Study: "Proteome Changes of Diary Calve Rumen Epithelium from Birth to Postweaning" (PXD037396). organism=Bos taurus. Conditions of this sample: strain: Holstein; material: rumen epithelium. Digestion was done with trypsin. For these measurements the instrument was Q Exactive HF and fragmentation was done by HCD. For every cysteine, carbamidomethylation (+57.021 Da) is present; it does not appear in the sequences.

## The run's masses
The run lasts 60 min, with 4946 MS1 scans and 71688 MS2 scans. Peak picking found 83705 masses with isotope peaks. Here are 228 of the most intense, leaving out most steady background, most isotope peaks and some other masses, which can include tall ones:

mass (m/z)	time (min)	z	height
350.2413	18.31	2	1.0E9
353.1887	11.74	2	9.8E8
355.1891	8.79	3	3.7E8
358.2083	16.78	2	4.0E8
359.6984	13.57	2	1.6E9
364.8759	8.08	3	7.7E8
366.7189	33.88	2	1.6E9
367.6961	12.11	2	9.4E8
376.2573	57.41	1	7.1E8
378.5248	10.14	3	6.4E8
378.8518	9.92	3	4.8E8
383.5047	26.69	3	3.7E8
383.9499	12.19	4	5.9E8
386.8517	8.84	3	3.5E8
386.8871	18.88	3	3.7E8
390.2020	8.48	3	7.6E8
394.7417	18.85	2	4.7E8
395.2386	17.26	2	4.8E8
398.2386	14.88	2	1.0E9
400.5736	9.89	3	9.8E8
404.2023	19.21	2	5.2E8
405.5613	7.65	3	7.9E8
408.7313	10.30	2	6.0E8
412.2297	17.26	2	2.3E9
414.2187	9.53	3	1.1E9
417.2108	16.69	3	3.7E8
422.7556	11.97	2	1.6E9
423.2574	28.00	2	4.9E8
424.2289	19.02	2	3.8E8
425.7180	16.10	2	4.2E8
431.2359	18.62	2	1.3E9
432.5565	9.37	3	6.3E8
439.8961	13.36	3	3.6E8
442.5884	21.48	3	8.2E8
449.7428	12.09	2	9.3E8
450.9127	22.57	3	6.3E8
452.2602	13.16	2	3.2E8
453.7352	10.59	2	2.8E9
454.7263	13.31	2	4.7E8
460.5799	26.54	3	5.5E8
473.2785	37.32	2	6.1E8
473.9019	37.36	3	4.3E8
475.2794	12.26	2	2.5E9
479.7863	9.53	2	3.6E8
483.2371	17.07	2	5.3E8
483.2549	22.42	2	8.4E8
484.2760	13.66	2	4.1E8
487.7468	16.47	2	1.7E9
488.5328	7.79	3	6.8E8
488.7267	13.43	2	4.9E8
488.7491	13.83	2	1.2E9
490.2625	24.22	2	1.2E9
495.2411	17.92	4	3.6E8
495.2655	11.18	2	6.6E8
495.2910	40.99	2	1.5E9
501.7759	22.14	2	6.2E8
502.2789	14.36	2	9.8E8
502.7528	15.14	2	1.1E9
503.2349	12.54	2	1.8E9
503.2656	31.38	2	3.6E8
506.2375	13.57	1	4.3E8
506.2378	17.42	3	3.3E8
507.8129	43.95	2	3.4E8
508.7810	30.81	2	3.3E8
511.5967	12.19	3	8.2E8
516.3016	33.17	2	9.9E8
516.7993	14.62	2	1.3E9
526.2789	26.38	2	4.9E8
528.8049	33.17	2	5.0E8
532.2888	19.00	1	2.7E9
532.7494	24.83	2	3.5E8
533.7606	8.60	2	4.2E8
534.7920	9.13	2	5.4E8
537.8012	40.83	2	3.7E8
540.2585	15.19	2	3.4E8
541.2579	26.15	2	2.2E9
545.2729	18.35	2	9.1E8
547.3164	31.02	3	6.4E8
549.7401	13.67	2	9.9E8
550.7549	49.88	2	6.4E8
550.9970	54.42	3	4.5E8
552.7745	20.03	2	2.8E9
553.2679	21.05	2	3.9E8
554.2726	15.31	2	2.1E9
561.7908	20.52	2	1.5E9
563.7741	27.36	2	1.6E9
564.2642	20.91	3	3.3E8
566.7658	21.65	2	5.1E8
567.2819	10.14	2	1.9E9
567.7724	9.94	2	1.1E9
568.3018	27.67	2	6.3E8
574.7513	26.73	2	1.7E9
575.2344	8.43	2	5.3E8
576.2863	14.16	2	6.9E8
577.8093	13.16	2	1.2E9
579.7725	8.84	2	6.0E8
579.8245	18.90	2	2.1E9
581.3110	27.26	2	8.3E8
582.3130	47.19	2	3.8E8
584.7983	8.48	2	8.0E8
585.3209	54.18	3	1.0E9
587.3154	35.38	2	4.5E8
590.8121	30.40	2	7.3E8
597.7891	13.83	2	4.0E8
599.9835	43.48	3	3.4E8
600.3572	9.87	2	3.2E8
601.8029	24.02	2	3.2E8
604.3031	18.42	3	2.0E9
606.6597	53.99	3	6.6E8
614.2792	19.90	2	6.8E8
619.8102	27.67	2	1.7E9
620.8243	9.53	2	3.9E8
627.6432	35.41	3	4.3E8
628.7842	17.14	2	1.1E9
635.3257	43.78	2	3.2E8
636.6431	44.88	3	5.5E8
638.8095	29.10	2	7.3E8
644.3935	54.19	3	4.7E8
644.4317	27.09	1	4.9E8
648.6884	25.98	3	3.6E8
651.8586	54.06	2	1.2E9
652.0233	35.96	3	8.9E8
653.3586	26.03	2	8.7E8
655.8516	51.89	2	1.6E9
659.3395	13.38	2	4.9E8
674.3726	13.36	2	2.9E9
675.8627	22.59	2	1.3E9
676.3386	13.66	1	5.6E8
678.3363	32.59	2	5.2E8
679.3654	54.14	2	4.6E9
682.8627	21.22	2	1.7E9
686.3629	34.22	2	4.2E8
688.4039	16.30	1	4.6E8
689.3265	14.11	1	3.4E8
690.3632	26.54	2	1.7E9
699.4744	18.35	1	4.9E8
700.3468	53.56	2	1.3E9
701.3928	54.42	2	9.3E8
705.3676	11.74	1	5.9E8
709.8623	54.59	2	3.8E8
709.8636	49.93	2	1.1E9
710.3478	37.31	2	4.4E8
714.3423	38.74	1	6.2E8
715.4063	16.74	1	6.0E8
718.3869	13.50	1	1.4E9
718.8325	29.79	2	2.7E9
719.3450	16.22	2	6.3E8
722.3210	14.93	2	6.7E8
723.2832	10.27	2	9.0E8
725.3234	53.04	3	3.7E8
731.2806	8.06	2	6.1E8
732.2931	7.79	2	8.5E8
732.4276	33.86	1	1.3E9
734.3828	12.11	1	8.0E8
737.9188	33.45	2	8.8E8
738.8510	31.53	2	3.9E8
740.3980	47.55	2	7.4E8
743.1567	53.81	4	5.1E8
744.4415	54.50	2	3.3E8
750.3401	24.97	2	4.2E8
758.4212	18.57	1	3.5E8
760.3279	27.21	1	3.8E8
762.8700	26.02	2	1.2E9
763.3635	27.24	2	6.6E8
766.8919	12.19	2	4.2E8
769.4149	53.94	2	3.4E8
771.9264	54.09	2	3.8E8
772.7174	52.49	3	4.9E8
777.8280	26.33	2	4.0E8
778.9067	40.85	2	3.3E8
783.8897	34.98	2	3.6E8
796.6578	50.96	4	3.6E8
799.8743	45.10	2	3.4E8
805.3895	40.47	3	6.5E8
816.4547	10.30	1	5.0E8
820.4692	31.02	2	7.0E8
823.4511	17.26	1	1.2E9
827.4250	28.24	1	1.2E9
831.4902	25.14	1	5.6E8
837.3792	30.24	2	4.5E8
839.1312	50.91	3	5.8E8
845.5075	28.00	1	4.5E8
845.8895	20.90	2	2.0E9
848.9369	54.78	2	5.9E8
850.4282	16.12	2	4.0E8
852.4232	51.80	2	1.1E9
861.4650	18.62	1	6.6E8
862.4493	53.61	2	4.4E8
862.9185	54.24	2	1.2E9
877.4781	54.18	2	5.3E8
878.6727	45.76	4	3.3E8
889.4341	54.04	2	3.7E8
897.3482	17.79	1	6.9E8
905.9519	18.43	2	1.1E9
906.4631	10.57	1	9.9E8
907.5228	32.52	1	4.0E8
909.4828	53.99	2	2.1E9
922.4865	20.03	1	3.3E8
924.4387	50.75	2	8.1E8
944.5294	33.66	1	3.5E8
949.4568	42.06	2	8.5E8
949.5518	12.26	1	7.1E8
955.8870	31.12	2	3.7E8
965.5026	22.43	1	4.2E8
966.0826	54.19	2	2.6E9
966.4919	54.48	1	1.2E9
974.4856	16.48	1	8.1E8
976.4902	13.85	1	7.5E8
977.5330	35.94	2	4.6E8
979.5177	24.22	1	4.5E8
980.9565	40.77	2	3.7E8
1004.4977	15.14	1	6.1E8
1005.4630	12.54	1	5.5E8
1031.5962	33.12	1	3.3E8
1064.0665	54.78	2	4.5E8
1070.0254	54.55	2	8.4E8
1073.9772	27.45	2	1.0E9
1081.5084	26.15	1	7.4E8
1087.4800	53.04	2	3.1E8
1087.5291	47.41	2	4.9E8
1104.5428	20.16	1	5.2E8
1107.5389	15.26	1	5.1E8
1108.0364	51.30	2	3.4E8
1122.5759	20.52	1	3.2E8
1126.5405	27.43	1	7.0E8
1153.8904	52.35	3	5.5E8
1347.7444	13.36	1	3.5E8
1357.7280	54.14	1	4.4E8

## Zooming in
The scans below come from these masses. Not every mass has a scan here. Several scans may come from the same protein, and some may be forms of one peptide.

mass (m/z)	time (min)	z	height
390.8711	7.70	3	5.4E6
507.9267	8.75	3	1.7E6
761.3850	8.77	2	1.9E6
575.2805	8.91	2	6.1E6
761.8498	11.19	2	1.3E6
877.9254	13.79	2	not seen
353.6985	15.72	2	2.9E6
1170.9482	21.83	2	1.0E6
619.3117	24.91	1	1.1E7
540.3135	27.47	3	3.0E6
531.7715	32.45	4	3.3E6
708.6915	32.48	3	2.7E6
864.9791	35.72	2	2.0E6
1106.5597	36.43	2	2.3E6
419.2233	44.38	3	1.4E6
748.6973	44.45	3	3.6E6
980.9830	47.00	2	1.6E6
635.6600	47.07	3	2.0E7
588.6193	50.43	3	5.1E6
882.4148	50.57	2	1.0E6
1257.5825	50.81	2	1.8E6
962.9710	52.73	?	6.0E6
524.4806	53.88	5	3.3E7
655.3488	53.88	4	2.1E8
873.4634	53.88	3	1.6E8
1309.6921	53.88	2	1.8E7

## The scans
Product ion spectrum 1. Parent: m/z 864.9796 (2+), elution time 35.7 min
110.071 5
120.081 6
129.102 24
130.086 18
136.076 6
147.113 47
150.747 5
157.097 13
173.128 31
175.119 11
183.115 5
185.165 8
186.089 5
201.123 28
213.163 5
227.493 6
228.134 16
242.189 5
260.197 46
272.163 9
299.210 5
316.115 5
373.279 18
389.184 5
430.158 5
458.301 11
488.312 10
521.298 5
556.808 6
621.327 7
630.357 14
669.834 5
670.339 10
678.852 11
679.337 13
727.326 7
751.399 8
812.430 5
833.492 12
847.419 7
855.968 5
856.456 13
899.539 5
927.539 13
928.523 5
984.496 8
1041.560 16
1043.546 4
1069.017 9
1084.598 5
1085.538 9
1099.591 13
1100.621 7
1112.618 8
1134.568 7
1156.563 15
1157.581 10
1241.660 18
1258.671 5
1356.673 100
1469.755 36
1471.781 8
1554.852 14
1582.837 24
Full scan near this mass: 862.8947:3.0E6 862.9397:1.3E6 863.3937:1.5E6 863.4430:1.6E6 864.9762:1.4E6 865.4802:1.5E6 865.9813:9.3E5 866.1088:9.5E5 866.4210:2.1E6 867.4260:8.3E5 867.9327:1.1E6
Fragment matches:
y1 +K	147.113
y2 +L	260.197
y3 +L	373.279
y4 +D	488.312
y10	1099.591
b2 +SL	201.123
b3 +A	272.163
b6 +TTR	630.357
b9 +PTV	927.539
b10 +N	1041.560
b10++	521.298
b11 +A	1112.618
b11++	556.808
b12 +E	1241.660
b12++	621.327
b13 +D	1356.673
b13++	678.852
b14 +L	1469.755
b15 +L	1582.837
y1-H2O	129.102
y1-NH3	130.086
b2-H2O	183.115
b13-H2O++	669.834
b13-NH3++	670.339
a2	173.128
a15	1554.852
precursor-H2O++	855.968
precursor-NH3++	856.456
internal-NA	186.089
internal-AED	316.115
internal-NAED	430.158
Shortlist:
#1 SLATTRPTVNAEDLLK [99%]
Protein: a variant or close relative of Vacuolar protein sorting-associated protein 4B (VPS4B, Q0VD48)

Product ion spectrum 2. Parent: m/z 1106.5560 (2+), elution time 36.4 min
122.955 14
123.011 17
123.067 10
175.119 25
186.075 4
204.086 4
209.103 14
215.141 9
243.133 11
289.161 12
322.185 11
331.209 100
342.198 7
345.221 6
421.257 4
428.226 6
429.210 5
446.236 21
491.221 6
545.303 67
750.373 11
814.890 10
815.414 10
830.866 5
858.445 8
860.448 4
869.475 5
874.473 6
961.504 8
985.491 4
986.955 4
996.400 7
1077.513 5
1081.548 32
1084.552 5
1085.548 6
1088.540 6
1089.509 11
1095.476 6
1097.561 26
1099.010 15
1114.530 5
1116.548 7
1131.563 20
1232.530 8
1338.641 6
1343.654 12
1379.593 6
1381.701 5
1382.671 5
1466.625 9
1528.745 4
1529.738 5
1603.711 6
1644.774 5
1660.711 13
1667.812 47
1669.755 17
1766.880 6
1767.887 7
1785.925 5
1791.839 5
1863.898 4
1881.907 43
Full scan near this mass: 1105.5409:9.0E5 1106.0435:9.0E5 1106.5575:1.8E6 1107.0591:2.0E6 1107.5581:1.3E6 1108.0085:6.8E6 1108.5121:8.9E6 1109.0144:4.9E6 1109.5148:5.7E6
Fragment matches:
y1 +R	175.119
y3 +GV	331.209
y4 +N[Deamidated]	446.236
y5 +V	545.303
y8 +LTD	874.473
y10 +QE	1131.563
y12 +PD	1343.654
y13++ +R	750.373
y14++ +E	814.890
y17++ +VIE	985.491
b2 +EI	243.133
b3 +V	342.198
b7	869.475
b9 +PD	1081.548
b11 +QE	1338.641
b14 +LTD	1667.812
b15 +V	1766.880
b16 +N[Deamidated]	1881.907
y4-H2O	428.226
y4-NH3	429.210
y10-NH3	1114.530
b16-H2O	1863.898
a2	215.141
precursor-H2O++	1097.561
b15 isotope	1767.887
Shortlist:
#1 EIVIEERPDQELTDVN[Deamidated]GVR [99%]
Protein: Methylthioribose-1-phosphate isomerase (MRI1, Q2NL31)

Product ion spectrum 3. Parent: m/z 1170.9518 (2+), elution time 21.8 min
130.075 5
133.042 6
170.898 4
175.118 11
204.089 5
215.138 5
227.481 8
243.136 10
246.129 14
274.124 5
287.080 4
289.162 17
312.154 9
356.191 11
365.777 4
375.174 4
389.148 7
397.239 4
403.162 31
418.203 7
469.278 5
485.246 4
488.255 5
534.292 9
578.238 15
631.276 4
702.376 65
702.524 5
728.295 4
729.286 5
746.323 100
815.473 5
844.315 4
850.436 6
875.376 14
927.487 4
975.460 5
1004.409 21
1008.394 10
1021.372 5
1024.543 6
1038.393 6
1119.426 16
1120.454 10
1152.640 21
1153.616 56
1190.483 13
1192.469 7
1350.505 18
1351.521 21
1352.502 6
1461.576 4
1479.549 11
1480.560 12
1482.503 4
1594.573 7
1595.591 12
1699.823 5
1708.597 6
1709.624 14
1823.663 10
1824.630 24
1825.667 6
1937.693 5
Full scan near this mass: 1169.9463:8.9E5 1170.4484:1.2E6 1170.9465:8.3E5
Fragment matches: none
Shortlist: not identified

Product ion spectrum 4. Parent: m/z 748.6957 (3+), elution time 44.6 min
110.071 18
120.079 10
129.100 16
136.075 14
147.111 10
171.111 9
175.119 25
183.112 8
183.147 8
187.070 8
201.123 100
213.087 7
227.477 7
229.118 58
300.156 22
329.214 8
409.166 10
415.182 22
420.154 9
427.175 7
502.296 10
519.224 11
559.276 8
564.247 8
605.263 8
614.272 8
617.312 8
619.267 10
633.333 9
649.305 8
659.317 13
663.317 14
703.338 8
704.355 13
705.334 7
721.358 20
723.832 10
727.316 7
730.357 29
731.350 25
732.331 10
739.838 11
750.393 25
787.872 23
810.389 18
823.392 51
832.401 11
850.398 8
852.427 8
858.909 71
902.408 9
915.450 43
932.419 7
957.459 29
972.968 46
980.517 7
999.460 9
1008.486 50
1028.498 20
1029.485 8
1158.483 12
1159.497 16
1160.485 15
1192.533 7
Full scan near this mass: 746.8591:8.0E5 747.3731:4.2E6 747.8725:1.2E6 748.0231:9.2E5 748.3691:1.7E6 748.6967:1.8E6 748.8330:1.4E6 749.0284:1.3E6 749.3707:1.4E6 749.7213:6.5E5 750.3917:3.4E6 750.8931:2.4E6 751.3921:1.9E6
Fragment matches:
y1 +R	175.119
y6	704.355
y8 +GA	832.401
y10++ +RE	559.276
y12++ +AE	659.317
y13++ +E	723.832
y14++ +Q	787.872
y15++ +A	823.392
y16++ +A	858.909
y17++ +L	915.450
y18++ +D	972.968
y19++ +A	1008.486
b2 +DL	229.118
b3 +A	300.156
b4 +D	415.182
y16-NH3++	850.398
a2	201.123
internal-AV	171.111
internal-AD	187.070
Shortlist:
#1 DLADLAAQEAEREGATEEAVR [99%]
Protein: Methylthioribose-1-phosphate isomerase (MRI1, Q2NL31)

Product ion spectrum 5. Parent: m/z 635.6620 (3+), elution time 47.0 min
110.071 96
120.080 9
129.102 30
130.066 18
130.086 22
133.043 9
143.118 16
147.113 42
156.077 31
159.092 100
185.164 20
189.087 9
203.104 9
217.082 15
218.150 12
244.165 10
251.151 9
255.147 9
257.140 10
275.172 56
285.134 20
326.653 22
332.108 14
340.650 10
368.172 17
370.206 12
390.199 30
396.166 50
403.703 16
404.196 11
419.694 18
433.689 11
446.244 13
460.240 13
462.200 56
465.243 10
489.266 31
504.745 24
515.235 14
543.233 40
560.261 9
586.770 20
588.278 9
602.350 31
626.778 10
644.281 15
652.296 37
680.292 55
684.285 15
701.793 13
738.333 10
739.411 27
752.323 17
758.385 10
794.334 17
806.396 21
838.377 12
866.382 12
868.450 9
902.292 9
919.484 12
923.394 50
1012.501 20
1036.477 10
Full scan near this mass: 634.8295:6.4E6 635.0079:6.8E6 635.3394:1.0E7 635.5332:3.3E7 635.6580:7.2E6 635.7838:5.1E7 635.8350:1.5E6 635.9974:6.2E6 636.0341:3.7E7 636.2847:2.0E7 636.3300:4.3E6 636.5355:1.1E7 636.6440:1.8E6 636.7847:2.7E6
Fragment matches:
y1 +H	156.077
y2 +V	255.147
y5 +MTT	588.278
y7 +GL	758.385
b4	465.243
b7 +HFG	806.396
b7++	403.703
b8 +I	919.484
b8++	460.240
a2	185.164
imm. H	110.071
imm. F	120.080
Shortlist:
#1 VIHDHFGIVEGLMTTVH [80%]
Protein: Glyceraldehyde-3-phosphate dehydrogenase (GAPDH, P10096), if the peptide is right

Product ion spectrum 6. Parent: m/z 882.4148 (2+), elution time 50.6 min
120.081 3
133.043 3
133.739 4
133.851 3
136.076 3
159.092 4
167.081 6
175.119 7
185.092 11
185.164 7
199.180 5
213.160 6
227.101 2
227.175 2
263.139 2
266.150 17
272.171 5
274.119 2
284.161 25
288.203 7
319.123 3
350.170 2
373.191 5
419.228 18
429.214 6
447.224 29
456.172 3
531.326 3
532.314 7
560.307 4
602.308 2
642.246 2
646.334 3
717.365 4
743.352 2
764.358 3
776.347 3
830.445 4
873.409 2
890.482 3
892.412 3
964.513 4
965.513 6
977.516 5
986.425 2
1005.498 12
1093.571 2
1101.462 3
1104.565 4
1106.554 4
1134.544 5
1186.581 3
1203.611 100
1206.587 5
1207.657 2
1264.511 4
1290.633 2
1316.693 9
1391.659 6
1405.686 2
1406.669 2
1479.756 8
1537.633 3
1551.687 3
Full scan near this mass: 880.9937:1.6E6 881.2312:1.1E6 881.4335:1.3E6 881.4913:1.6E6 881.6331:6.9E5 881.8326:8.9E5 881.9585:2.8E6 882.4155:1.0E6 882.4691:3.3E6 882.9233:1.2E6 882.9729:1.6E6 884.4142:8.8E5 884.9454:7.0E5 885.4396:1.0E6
Fragment matches:
y1 +R	175.119
y2 +L	288.203
y4 +KD	531.326
y7 +MLD	890.482
y8 +D	1005.498
y9 +E	1134.544
y11 +WA	1391.659
y12 +C	1551.687
y12++	776.347
b2 +VI	213.160
b3 +C	373.191
a2	185.164
precursor-H2O++	873.409
imm. C(cam)	133.043
imm. W	159.092
Shortlist:
#1 VICWAEDMLDKDLR [90%]
Protein: Methylthioribose-1-phosphate isomerase (MRI1, Q2NL31)

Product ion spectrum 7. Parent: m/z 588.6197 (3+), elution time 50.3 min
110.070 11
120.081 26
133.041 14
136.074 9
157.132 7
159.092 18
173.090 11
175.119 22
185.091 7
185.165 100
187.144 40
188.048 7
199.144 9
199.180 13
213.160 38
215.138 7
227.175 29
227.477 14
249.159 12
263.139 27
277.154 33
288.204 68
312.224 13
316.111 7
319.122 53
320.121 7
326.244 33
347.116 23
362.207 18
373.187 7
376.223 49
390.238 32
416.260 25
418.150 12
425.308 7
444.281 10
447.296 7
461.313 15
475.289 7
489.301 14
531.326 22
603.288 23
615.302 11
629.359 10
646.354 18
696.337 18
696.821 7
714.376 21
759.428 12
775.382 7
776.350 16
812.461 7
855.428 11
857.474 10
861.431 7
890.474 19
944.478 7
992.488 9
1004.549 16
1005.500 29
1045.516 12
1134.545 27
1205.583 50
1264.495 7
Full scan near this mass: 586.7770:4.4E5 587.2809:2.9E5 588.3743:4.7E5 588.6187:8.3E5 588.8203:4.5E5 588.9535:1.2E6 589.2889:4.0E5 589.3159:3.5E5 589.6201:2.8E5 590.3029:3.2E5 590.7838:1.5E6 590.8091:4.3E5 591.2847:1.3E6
The same neutral mass as scan 6, in a different charge state and at about the same time. The peaks in common include scan 6's b3, y1, y2, y4, y7, y8, y9 and y12++.
Fragment matches:
y1 +R	175.119
y2 +L	288.204
y4 +KD	531.326
y5 +D	646.354
y6 +L	759.428
y7 +M	890.474
y8 +D	1005.500
y9 +E	1134.545
y10 +A	1205.583
y10++	603.288
y11++ +W	696.337
y12++ +C	776.350
b2 +VI	213.160
b3 +C	373.187
a2	185.165
imm. C(cam)	133.041
imm. W	159.092
Shortlist:
#1 VICWAEDMLDKDLR [99%]
Protein: Methylthioribose-1-phosphate isomerase (MRI1, Q2NL31)

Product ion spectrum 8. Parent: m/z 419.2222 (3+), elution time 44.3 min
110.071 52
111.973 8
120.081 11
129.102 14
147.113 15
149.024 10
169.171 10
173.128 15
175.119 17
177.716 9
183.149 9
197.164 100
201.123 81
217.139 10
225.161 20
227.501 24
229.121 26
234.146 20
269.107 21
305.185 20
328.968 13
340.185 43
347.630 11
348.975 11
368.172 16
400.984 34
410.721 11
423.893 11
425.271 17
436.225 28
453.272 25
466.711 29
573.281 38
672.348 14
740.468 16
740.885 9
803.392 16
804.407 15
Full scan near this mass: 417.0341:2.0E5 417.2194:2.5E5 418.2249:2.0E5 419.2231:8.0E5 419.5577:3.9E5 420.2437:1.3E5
Fragment matches:
y1 +K	147.113
y2 +S	234.146
y3 +A	305.185
y4 +M	436.225
y5 +H	573.281
y6 +V	672.348
y7 +M	803.392
b2 +[Delta:H(2)C(2)]-VV	225.161
b3 +D	340.185
b4 +L	453.272
b7++ +MVH	410.721
y1-H2O	129.102
a2	197.164
internal-DL-CO	201.123
internal-DL	229.121
internal-HM	269.107
imm. H	110.071
Shortlist:
#1 [Delta:H(2)C(2)]-VVDLMVHMASK [90%]
Protein: Glyceraldehyde-3-phosphate dehydrogenase (GAPDH, P10096)

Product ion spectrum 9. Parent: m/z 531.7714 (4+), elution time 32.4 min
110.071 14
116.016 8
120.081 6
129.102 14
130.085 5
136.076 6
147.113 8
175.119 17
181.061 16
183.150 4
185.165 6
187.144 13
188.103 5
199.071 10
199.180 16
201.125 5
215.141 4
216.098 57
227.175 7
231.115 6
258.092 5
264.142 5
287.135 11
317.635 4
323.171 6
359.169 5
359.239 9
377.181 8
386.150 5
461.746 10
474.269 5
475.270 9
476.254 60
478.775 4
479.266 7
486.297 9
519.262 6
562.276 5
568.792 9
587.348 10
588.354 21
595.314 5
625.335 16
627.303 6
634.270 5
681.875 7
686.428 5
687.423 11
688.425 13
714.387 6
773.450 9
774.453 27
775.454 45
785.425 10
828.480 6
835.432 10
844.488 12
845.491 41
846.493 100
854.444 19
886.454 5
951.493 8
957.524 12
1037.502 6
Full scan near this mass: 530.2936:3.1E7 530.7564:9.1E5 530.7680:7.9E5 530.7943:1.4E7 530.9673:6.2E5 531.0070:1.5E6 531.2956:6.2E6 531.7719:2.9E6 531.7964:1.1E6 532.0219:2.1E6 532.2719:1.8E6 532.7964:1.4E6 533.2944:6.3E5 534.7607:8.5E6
Fragment matches:
y1 +K	147.113
y4 +PNK	486.297
y6 +NN	714.387
y7 +A	785.425
y8++ +H	461.746
y9 +D	1037.502
y9++	519.262
y10++ +V	568.792
y11++ +L	625.335
y12++ +L	681.875
b3 +QFT	377.181
b5 +PC	634.270
y1-H2O	129.102
y1-NH3	130.085
b3-H2O	359.169
imm. H	110.071
imm. F	120.081
Shortlist:
#1 QFTPCQLLVDHANNPNKK [99%]
Protein: Trifunctional enzyme subunit alpha, mitochondrial (HADHA, Q3SZ00)

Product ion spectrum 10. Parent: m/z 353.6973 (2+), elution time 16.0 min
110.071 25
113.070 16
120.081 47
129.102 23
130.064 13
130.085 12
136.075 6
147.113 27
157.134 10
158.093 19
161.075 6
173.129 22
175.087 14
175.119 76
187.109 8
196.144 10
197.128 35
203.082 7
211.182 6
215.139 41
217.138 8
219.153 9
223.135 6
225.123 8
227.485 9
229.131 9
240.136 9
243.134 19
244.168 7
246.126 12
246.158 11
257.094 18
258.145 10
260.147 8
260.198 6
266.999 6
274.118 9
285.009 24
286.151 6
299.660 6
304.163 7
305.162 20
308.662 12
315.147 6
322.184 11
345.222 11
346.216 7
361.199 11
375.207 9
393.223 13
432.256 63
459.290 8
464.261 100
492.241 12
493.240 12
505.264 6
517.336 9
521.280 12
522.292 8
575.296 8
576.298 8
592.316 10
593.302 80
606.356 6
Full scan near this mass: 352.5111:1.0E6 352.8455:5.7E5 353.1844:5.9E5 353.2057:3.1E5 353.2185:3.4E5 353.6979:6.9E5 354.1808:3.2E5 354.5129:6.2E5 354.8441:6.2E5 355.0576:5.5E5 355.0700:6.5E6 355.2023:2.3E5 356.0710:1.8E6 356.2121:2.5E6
Fragment matches: none
Shortlist: unassigned

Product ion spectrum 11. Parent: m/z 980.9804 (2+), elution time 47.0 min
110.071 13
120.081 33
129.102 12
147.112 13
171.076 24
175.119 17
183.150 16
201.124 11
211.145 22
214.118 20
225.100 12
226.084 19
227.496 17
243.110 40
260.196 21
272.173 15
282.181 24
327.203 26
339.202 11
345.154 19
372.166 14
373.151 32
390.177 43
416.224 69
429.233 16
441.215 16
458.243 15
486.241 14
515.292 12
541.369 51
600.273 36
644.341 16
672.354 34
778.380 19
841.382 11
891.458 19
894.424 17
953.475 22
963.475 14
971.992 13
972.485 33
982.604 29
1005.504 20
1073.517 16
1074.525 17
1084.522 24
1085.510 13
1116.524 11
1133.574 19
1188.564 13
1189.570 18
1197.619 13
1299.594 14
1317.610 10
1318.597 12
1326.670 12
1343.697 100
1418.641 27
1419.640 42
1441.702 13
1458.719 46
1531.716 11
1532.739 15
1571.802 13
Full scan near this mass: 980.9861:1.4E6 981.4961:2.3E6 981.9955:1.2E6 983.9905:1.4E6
Fragment matches:
y1 +K	147.112
y2 +L	260.196
y6	778.380
y7 +L	891.458
y8 +N	1005.504
y9 +Q	1133.574
y11 +PL	1343.697
y11++	672.354
y12 +D	1458.719
y13 +I	1571.802
b2 +QN	243.110
b3 +F	390.177
y1-H2O	129.102
y9-NH3	1116.524
y11-NH3	1326.670
y12-NH3	1441.702
b2-H2O	225.100
b2-NH3	226.084
b3-H2O	372.166
b3-NH3	373.151
b4-NH3	486.241
b5-H2O	600.273
precursor-H2O++	971.992
precursor-NH3++	972.485
internal-PL-CO	183.150
internal-PL	211.145
internal-PLQ	339.202
imm. F	120.081
Shortlist:
#1 QNFIDPLQNLCDKDLK [90%]
Protein: Endophilin-A2 (SH3GL1, Q2KJA1)
Probable second peptide in the scan: VSLEITEDGGDSIEVPGSR (2+, m/z 980.48): y1 175.119, y4 416.224, b4 429.233, y5 515.292, y11 1073.517, y14 1418.641, y15 1531.716

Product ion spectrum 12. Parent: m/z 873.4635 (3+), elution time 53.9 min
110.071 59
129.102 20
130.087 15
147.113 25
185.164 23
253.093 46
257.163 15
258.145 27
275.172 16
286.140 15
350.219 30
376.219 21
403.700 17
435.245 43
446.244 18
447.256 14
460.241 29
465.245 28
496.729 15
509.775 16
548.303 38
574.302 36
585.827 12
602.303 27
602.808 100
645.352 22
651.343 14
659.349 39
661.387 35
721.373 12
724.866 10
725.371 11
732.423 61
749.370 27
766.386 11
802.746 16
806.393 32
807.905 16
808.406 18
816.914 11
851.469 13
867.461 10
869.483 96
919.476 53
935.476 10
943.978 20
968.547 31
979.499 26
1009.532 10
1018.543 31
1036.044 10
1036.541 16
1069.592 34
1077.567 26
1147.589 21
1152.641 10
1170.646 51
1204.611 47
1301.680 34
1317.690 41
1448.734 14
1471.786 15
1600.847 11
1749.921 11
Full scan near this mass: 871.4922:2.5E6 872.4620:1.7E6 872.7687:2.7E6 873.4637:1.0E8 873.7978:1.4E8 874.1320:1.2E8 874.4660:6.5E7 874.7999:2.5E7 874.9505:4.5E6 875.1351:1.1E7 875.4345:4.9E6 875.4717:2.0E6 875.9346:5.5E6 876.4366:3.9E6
Fragment matches:
y1 +K	147.113
y2 +Q	275.172
y3 +T	376.219
y4 +A	447.256
y5 +T	548.303
y6 +I	661.387
y7 +A	732.423
y8 +H	869.483
y8++	435.245
y9 +V	968.547
y10 +T	1069.592
y11 +T	1170.646
y11++	585.827
y12 +M	1301.680
y12++	651.343
y14 +GL	1471.786
y15 +E	1600.847
y20++	1077.567
y22+++ +HD	802.746
b3 +VIH	350.219
b4 +D	465.245
b5 +H	602.303
b6 +F	749.370
b7 +G	806.393
b7++	403.700
b8 +I	919.476
b8++	460.241
b9 +V	1018.543
b9++	509.775
b10 +E	1147.589
b10++	574.302
b11 +G	1204.611
b11++	602.808
b12 +L	1317.690
b12++	659.349
b13 +M	1448.734
b13++	724.866
b17++	943.978
b18++ +A	979.499
b19++ +I	1036.044
y1-H2O	129.102
y1-NH3	130.087
y2-H2O	257.163
y2-NH3	258.145
y8-H2O	851.469
y11-H2O	1152.641
b14-H2O++	766.386
b15-H2O++	816.914
a2	185.164
a6	721.373
precursor-H2O+++	867.461
internal-HD	253.093
internal-VEG	286.140
imm. H	110.071
b13++ isotope	725.371
b19++ isotope	1036.541
Shortlist:
#1 VIHDHFGIVEGLMTTVHAITATQK [99%]
Protein: Glyceraldehyde-3-phosphate dehydrogenase (GAPDH, P10096)

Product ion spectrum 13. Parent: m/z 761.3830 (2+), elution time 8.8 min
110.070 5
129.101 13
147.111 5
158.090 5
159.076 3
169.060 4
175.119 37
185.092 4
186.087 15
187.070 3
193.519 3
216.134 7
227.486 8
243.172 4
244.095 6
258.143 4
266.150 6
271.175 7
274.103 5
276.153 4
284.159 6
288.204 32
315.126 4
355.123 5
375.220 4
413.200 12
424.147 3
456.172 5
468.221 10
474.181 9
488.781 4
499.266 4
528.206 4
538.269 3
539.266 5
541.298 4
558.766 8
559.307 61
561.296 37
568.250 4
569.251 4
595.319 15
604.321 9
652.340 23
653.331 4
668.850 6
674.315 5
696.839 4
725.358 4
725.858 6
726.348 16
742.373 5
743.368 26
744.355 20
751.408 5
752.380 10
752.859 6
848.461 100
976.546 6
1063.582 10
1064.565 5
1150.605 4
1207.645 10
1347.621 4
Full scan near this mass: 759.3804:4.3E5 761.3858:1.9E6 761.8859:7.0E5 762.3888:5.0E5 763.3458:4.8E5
Fragment matches:
y1 +R	175.119
y5	595.319
y6 +G	652.340
y7 +V	751.408
y8 +P	848.461
y9 +K	976.546
y9++	488.781
y10 +S	1063.582
y11 +S	1150.605
y12 +G	1207.645
y12++	604.321
y13++ +E	668.850
y14++ +N	725.858
b2 +AN	186.087
b3 +E	315.126
b7	674.315
b2-NH3	169.060
b4-NH3	355.123
b6-H2O	528.206
a2	158.090
precursor-H2O++	752.380
precursor-NH3++	752.859
internal-EG-CO	159.076
internal-EG	187.070
internal-SK	216.134
internal-EGS	274.103
Shortlist:
#1 ANEGSSKPVGPPPER [99%]
Protein: Allograft inflammatory factor 1 (AIF1L, A0A3Q1LZC1)

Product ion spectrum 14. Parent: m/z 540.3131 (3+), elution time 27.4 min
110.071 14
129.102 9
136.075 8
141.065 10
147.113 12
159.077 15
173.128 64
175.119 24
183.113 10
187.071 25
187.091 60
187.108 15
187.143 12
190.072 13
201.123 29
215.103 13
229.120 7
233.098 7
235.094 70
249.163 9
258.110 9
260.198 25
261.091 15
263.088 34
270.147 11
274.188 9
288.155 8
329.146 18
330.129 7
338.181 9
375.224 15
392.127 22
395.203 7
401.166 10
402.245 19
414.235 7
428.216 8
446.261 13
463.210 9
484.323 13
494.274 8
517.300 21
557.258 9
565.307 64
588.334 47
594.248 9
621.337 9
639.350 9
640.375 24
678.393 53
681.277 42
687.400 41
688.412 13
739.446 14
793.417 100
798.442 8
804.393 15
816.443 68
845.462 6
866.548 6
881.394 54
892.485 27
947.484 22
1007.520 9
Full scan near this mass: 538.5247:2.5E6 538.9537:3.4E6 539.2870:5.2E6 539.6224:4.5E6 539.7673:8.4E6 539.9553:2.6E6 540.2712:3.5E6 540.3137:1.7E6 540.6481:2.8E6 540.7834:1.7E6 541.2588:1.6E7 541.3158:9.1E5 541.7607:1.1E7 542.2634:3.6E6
Fragment matches:
y1 +K	147.113
y6	640.375
y7 +V	739.446
b2 +VT	201.123
b3 +H	338.181
b6 +LST	639.350
y1-H2O	129.102
b2-H2O	183.113
b6-H2O	621.337
a2	173.128
imm. H	110.071
Shortlist:
#1 VTHLSTLQVGSLHVK [90%]
Protein: Hydroxyacylglutathione hydrolase, mitochondrial (HAGH, Q3B7M2)
Probable second peptide in the scan: MMEVAAADIK (2+, m/z 539.77): y2 260.198, b2 263.088, y3 375.224, y4 446.261, y5 517.300, y6 588.334, y7 687.400, y8 816.443, y9 947.484

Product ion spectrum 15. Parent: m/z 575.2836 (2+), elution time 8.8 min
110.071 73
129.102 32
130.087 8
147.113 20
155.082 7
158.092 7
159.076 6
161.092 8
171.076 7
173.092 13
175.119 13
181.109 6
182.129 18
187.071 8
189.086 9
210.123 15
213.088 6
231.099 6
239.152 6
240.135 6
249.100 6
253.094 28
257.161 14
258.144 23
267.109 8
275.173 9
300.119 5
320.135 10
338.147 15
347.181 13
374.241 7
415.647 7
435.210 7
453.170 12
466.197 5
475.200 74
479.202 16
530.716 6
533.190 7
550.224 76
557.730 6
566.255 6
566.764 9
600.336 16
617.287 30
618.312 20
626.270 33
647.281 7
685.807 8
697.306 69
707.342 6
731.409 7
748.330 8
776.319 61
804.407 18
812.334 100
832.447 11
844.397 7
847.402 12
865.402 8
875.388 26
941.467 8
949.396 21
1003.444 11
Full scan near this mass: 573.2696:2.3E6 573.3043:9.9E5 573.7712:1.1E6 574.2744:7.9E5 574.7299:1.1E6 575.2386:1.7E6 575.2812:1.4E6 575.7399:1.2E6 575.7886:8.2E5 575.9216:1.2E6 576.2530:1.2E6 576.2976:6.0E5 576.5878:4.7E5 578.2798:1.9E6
Fragment matches:
y1 +K	147.113
y2 +Q	275.173
y3 +V	374.241
y5 +PE	600.336
b4	550.224
b5 +P	647.281
b6 +E	776.319
b7 +V	875.388
b8 +Q	1003.444
y1-H2O	129.102
y1-NH3	130.087
y2-H2O	257.161
y2-NH3	258.144
b4-NH3	533.190
a6	748.330
precursor-NH3++	566.764
Shortlist:
#1 RYDDPEVQK [80%]
Protein: Stress-70 protein, mitochondrial (HSPA9, Q3ZCH0), if the peptide is right

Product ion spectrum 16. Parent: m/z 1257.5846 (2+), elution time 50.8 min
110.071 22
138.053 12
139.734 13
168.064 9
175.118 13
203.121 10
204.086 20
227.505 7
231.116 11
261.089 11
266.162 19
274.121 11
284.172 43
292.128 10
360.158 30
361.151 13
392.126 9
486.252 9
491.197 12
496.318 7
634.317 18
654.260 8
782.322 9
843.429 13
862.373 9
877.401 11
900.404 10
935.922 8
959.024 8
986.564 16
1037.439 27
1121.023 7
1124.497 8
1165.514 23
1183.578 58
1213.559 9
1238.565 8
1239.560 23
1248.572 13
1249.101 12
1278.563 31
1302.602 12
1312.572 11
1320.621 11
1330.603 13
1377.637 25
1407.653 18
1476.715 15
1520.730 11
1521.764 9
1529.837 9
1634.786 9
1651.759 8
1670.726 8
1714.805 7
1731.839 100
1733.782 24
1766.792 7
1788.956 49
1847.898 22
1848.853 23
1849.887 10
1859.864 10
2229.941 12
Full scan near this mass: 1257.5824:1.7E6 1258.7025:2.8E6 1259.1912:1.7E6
Fragment matches:
y1 +R	175.118
y6	634.317
y9 +GAD	877.401
y12 +LQC	1278.563
y13 +V	1377.637
y16 +SAV	1634.786
y17 +P	1731.839
y18 +Q	1859.864
b2 +VM	231.116
b3 +E	360.158
b4 +M	491.197
b5 +Y	654.260
b6 +Q	782.322
b9 +PSA	1037.439
b13	1476.715
y17-NH3	1714.805
a2	203.121
precursor-NH3++	1248.572
Shortlist:
#1 VMEMYQPSAVVLQCGADSLSGDR via the M+1 peak [85%]

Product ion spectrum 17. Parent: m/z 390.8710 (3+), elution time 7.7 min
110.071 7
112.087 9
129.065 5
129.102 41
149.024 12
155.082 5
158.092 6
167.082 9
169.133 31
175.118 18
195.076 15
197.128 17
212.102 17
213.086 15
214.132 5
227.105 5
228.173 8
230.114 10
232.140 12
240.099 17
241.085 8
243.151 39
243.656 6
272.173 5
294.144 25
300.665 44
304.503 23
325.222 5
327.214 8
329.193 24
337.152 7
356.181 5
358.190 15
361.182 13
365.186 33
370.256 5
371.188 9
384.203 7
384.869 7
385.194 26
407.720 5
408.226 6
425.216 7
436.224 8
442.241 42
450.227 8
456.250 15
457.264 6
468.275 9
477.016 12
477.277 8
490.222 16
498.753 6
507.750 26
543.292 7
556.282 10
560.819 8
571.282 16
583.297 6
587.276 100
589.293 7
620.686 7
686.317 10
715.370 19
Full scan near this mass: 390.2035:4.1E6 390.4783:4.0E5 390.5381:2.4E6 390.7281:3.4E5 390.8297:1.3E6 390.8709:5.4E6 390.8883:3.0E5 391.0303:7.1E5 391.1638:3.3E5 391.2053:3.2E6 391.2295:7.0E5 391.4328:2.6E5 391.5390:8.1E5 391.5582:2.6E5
Fragment matches:
y1 +R	175.118
y2 +P	272.173
y3 +G	329.193
y4++ +R	243.151
y5++ +D	300.665
y6++ +E	365.186
y9++ +GLD	507.750
b2 +RG	214.132
b3 +L	327.214
b4 +D	442.241
b5 +E	571.282
b6 +D	686.317
b8++ +RG	450.227
b9++ +P	498.753
y1-NH3	158.092
y4-NH3	468.275
y5-NH3	583.297
y6-H2O++	356.181
b4-NH3	425.216
a5	543.292
precursor-H2O+++	384.869
precursor-NH3+++	385.194
imm. R-NH3	112.087
Shortlist:
#1 RGLDEDRGPR [99%]
Protein: Eukaryotic translation initiation factor 3 subunit A (EIF3A, E1B7R4)

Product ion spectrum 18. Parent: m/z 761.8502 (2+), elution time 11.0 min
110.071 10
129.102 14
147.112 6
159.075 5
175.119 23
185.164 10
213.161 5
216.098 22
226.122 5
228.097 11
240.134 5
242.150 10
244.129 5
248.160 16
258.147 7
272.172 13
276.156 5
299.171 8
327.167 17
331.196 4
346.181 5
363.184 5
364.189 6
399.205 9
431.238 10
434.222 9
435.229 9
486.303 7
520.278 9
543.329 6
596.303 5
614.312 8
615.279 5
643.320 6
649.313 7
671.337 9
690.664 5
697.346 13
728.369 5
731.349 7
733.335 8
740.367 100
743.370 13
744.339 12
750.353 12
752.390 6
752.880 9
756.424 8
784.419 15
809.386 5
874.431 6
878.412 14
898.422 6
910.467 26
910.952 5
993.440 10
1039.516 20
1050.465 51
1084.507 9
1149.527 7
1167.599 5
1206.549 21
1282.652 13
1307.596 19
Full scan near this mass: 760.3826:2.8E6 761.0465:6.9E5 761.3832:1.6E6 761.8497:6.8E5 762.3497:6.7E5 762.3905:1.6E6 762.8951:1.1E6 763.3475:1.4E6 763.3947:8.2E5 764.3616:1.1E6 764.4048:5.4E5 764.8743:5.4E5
Fragment matches:
y1 +R	175.119
y5	649.313
y6 +T	750.353
y7 +Q	878.412
y8 +D	993.440
y9 +G	1050.465
y10 +V	1149.527
y11 +G	1206.549
y12 +T	1307.596
b2 +SQ	216.098
y6-NH3	733.335
Shortlist:
#1 SQTGVGDQTTQNMR [99%]
Protein: Exocyst complex component Sec8 (EXOC4, A6QLD1)

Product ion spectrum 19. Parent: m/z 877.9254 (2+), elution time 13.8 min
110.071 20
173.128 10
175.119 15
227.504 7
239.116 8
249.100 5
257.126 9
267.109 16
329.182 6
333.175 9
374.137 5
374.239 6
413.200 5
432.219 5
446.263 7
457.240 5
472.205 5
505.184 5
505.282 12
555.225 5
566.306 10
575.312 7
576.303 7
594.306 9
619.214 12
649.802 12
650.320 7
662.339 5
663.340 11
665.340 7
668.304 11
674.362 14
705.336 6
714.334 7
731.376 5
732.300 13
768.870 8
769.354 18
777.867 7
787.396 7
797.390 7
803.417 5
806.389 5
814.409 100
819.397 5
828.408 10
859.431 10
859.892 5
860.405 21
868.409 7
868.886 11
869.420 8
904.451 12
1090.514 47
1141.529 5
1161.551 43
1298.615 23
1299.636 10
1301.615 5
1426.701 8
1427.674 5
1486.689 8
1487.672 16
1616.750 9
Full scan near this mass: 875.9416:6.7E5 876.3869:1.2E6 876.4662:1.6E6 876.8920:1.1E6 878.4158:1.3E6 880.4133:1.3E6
Fragment matches:
y1 +R	175.119
y6	674.362
y7 +E	803.417
y8 +T	904.451
y10 +GE	1090.514
y11 +A	1161.551
y12 +H	1298.615
y12++	649.802
y13 +Q	1426.701
y14++ +Q	777.867
b3 +TVQ	329.182
b4 +Q	457.240
b5 +H	594.306
b6 +A	665.340
y14-H2O++	768.870
y14-NH3++	769.354
b7-NH3	705.336
a2	173.128
a5	566.306
precursor-NH3++	869.420
imm. H	110.071
Shortlist:
#1 TVQQHAGETEPVATMR [99%]
Protein: Hydroxyacylglutathione hydrolase, mitochondrial (HAGH, Q3B7M2)

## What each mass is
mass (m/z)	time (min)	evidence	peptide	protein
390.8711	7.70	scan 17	RGLDEDRGPR	EIF3A
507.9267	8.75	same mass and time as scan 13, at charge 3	ANEGSSKPVGPPPER	AIF1L
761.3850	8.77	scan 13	ANEGSSKPVGPPPER	AIF1L
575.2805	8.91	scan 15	RYDDPEVQK (uncertain)	HSPA9, if the peptide is right
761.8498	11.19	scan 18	SQTGVGDQTTQNMR	EXOC4
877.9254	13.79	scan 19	TVQQHAGETEPVATMR	HAGH
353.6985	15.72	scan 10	not assigned	-
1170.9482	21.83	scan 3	not assigned	-
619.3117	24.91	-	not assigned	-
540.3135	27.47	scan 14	VTHLSTLQVGSLHVK	HAGH
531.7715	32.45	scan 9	QFTPCQLLVDHANNPNKK	HADHA
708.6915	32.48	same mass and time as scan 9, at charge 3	QFTPCQLLVDHANNPNKK	HADHA
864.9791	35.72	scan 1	SLATTRPTVNAEDLLK	a variant or close relative of VPS4B
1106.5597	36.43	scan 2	EIVIEERPDQELTDVN[Deamidated]GVR	MRI1
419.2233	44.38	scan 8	[Delta:H(2)C(2)]-VVDLMVHMASK	GAPDH
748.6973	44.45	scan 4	DLADLAAQEAEREGATEEAVR	MRI1
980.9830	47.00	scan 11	QNFIDPLQNLCDKDLK	SH3GL1
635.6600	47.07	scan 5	VIHDHFGIVEGLMTTVH (uncertain)	GAPDH, if the peptide is right
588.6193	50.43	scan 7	VICWAEDMLDKDLR	MRI1
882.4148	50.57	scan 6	VICWAEDMLDKDLR	MRI1
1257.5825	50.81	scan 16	VMEMYQPSAVVLQCGADSLSGDR via the M+1 peak	-
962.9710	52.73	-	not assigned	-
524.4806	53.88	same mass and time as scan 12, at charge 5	VIHDHFGIVEGLMTTVHAITATQK	GAPDH
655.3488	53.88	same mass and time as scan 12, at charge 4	VIHDHFGIVEGLMTTVHAITATQK	GAPDH
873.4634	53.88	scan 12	VIHDHFGIVEGLMTTVHAITATQK	GAPDH
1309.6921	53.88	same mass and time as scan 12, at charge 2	VIHDHFGIVEGLMTTVHAITATQK	GAPDH

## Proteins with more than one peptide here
- Scans 2, 4, 6 and 7: 3 peptides of Methylthioribose-1-phosphate isomerase (MRI1, Q2NL31). These scans cover residues 102-122, 125-138 and 294-312 of its 358 residues.
- Scans 8 and 12: 2 peptides of Glyceraldehyde-3-phosphate dehydrogenase (GAPDH, P10096). These scans cover residues 161-184 and 322-332 of its 333 residues. Scan 5 may belong here too.
- Scans 14 and 19: 2 peptides of Hydroxyacylglutathione hydrolase, mitochondrial (HAGH, Q3B7M2). These scans cover residues 137-151 and 279-294 of its 308 residues.